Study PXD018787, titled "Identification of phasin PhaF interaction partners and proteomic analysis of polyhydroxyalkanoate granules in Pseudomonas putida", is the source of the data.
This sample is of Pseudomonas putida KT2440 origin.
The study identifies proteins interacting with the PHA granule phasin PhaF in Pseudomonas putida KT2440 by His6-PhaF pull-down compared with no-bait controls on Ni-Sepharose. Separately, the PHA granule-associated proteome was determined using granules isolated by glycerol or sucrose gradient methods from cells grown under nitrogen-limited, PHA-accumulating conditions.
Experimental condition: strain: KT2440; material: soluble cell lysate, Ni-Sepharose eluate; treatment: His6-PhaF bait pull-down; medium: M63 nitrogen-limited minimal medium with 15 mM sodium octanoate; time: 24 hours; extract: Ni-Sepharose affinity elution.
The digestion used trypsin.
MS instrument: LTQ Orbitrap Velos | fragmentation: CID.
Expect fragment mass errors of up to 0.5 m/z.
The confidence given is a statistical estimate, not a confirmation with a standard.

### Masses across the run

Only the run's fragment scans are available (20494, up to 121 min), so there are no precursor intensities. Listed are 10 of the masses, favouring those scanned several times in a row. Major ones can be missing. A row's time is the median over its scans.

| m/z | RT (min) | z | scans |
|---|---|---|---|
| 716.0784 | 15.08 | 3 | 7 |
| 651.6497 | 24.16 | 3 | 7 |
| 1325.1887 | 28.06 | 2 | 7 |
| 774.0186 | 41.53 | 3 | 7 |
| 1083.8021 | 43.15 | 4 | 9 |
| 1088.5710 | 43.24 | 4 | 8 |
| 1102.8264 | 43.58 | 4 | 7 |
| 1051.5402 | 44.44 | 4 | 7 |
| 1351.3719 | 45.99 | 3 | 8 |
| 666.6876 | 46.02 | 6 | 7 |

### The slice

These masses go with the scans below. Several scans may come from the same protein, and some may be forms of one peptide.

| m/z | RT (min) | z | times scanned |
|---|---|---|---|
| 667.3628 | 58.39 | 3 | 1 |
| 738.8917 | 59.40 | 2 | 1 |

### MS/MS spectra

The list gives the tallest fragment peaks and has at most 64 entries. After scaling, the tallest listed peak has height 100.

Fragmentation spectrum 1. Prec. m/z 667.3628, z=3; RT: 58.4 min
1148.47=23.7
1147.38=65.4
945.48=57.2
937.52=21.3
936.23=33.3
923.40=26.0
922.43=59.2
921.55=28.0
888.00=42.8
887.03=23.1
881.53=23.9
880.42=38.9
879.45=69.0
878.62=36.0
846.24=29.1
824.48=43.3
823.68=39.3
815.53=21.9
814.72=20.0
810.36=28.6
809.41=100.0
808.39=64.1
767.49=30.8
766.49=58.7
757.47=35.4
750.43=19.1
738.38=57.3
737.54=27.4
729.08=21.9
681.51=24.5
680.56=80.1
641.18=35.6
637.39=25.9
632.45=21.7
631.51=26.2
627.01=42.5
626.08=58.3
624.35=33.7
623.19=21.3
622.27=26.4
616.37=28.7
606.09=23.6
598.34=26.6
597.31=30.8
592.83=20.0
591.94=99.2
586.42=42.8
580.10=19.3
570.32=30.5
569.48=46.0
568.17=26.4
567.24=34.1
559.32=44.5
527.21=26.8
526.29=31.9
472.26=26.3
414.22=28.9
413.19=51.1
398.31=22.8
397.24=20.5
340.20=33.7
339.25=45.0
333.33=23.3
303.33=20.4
Shortlist: none found

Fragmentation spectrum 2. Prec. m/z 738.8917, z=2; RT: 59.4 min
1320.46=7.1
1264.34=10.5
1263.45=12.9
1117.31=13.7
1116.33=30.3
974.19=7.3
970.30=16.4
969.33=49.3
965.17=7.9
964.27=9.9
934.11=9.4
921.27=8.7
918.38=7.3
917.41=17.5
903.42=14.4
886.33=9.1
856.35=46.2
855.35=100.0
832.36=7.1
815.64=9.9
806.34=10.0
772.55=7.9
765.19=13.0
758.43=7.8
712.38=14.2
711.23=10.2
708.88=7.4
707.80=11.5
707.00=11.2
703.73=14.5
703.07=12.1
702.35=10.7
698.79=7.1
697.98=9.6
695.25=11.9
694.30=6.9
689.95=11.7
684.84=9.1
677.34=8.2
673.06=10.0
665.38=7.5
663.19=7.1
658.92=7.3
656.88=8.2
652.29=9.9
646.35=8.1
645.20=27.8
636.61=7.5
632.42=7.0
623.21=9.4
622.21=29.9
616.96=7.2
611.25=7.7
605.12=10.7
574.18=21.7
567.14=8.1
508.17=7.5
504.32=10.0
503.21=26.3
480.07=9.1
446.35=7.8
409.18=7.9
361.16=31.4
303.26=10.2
Shortlist:
* (+57.02)-VGFFNPIAAGAEVK 80%
Source protein: Small ribosomal subunit protein bS16 (rpsP, Q88MV6), if the peptide is right
What each peak is:
m/z 446.35: y4
m/z 503.21: y5
m/z 574.18: y6
m/z 645.20: y7
m/z 758.43: y8
m/z 855.35: y9
m/z 969.33: y10
m/z 1116.33: y11
m/z 1263.45: y12
m/z 632.42: y12++
m/z 1320.46: y13
m/z 361.16: b3
m/z 508.17: b4
m/z 622.21: b5
m/z 832.36: b7
m/z 903.42: b8
m/z 974.19: b9
m/z 605.12: b5-NH3
m/z 702.35: b6-NH3
m/z 886.33: b8-NH3
m/z 480.07: a4
m/z 504.32: y5 M+1
m/z 623.21: b5 M+1
m/z 646.35: y7 M+1
m/z 856.35: y9 M+1
m/z 970.30: y10 M+1
m/z 1117.31: y11 M+1
m/z 1264.34: y12 M+1

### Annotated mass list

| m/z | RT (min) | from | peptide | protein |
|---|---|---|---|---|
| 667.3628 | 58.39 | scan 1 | no label | - |
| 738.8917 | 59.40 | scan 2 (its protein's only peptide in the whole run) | (+57.02)-VGFFNPIAAGAEVK (uncertain) | rpsP, if the peptide is right (rests on one peptide) |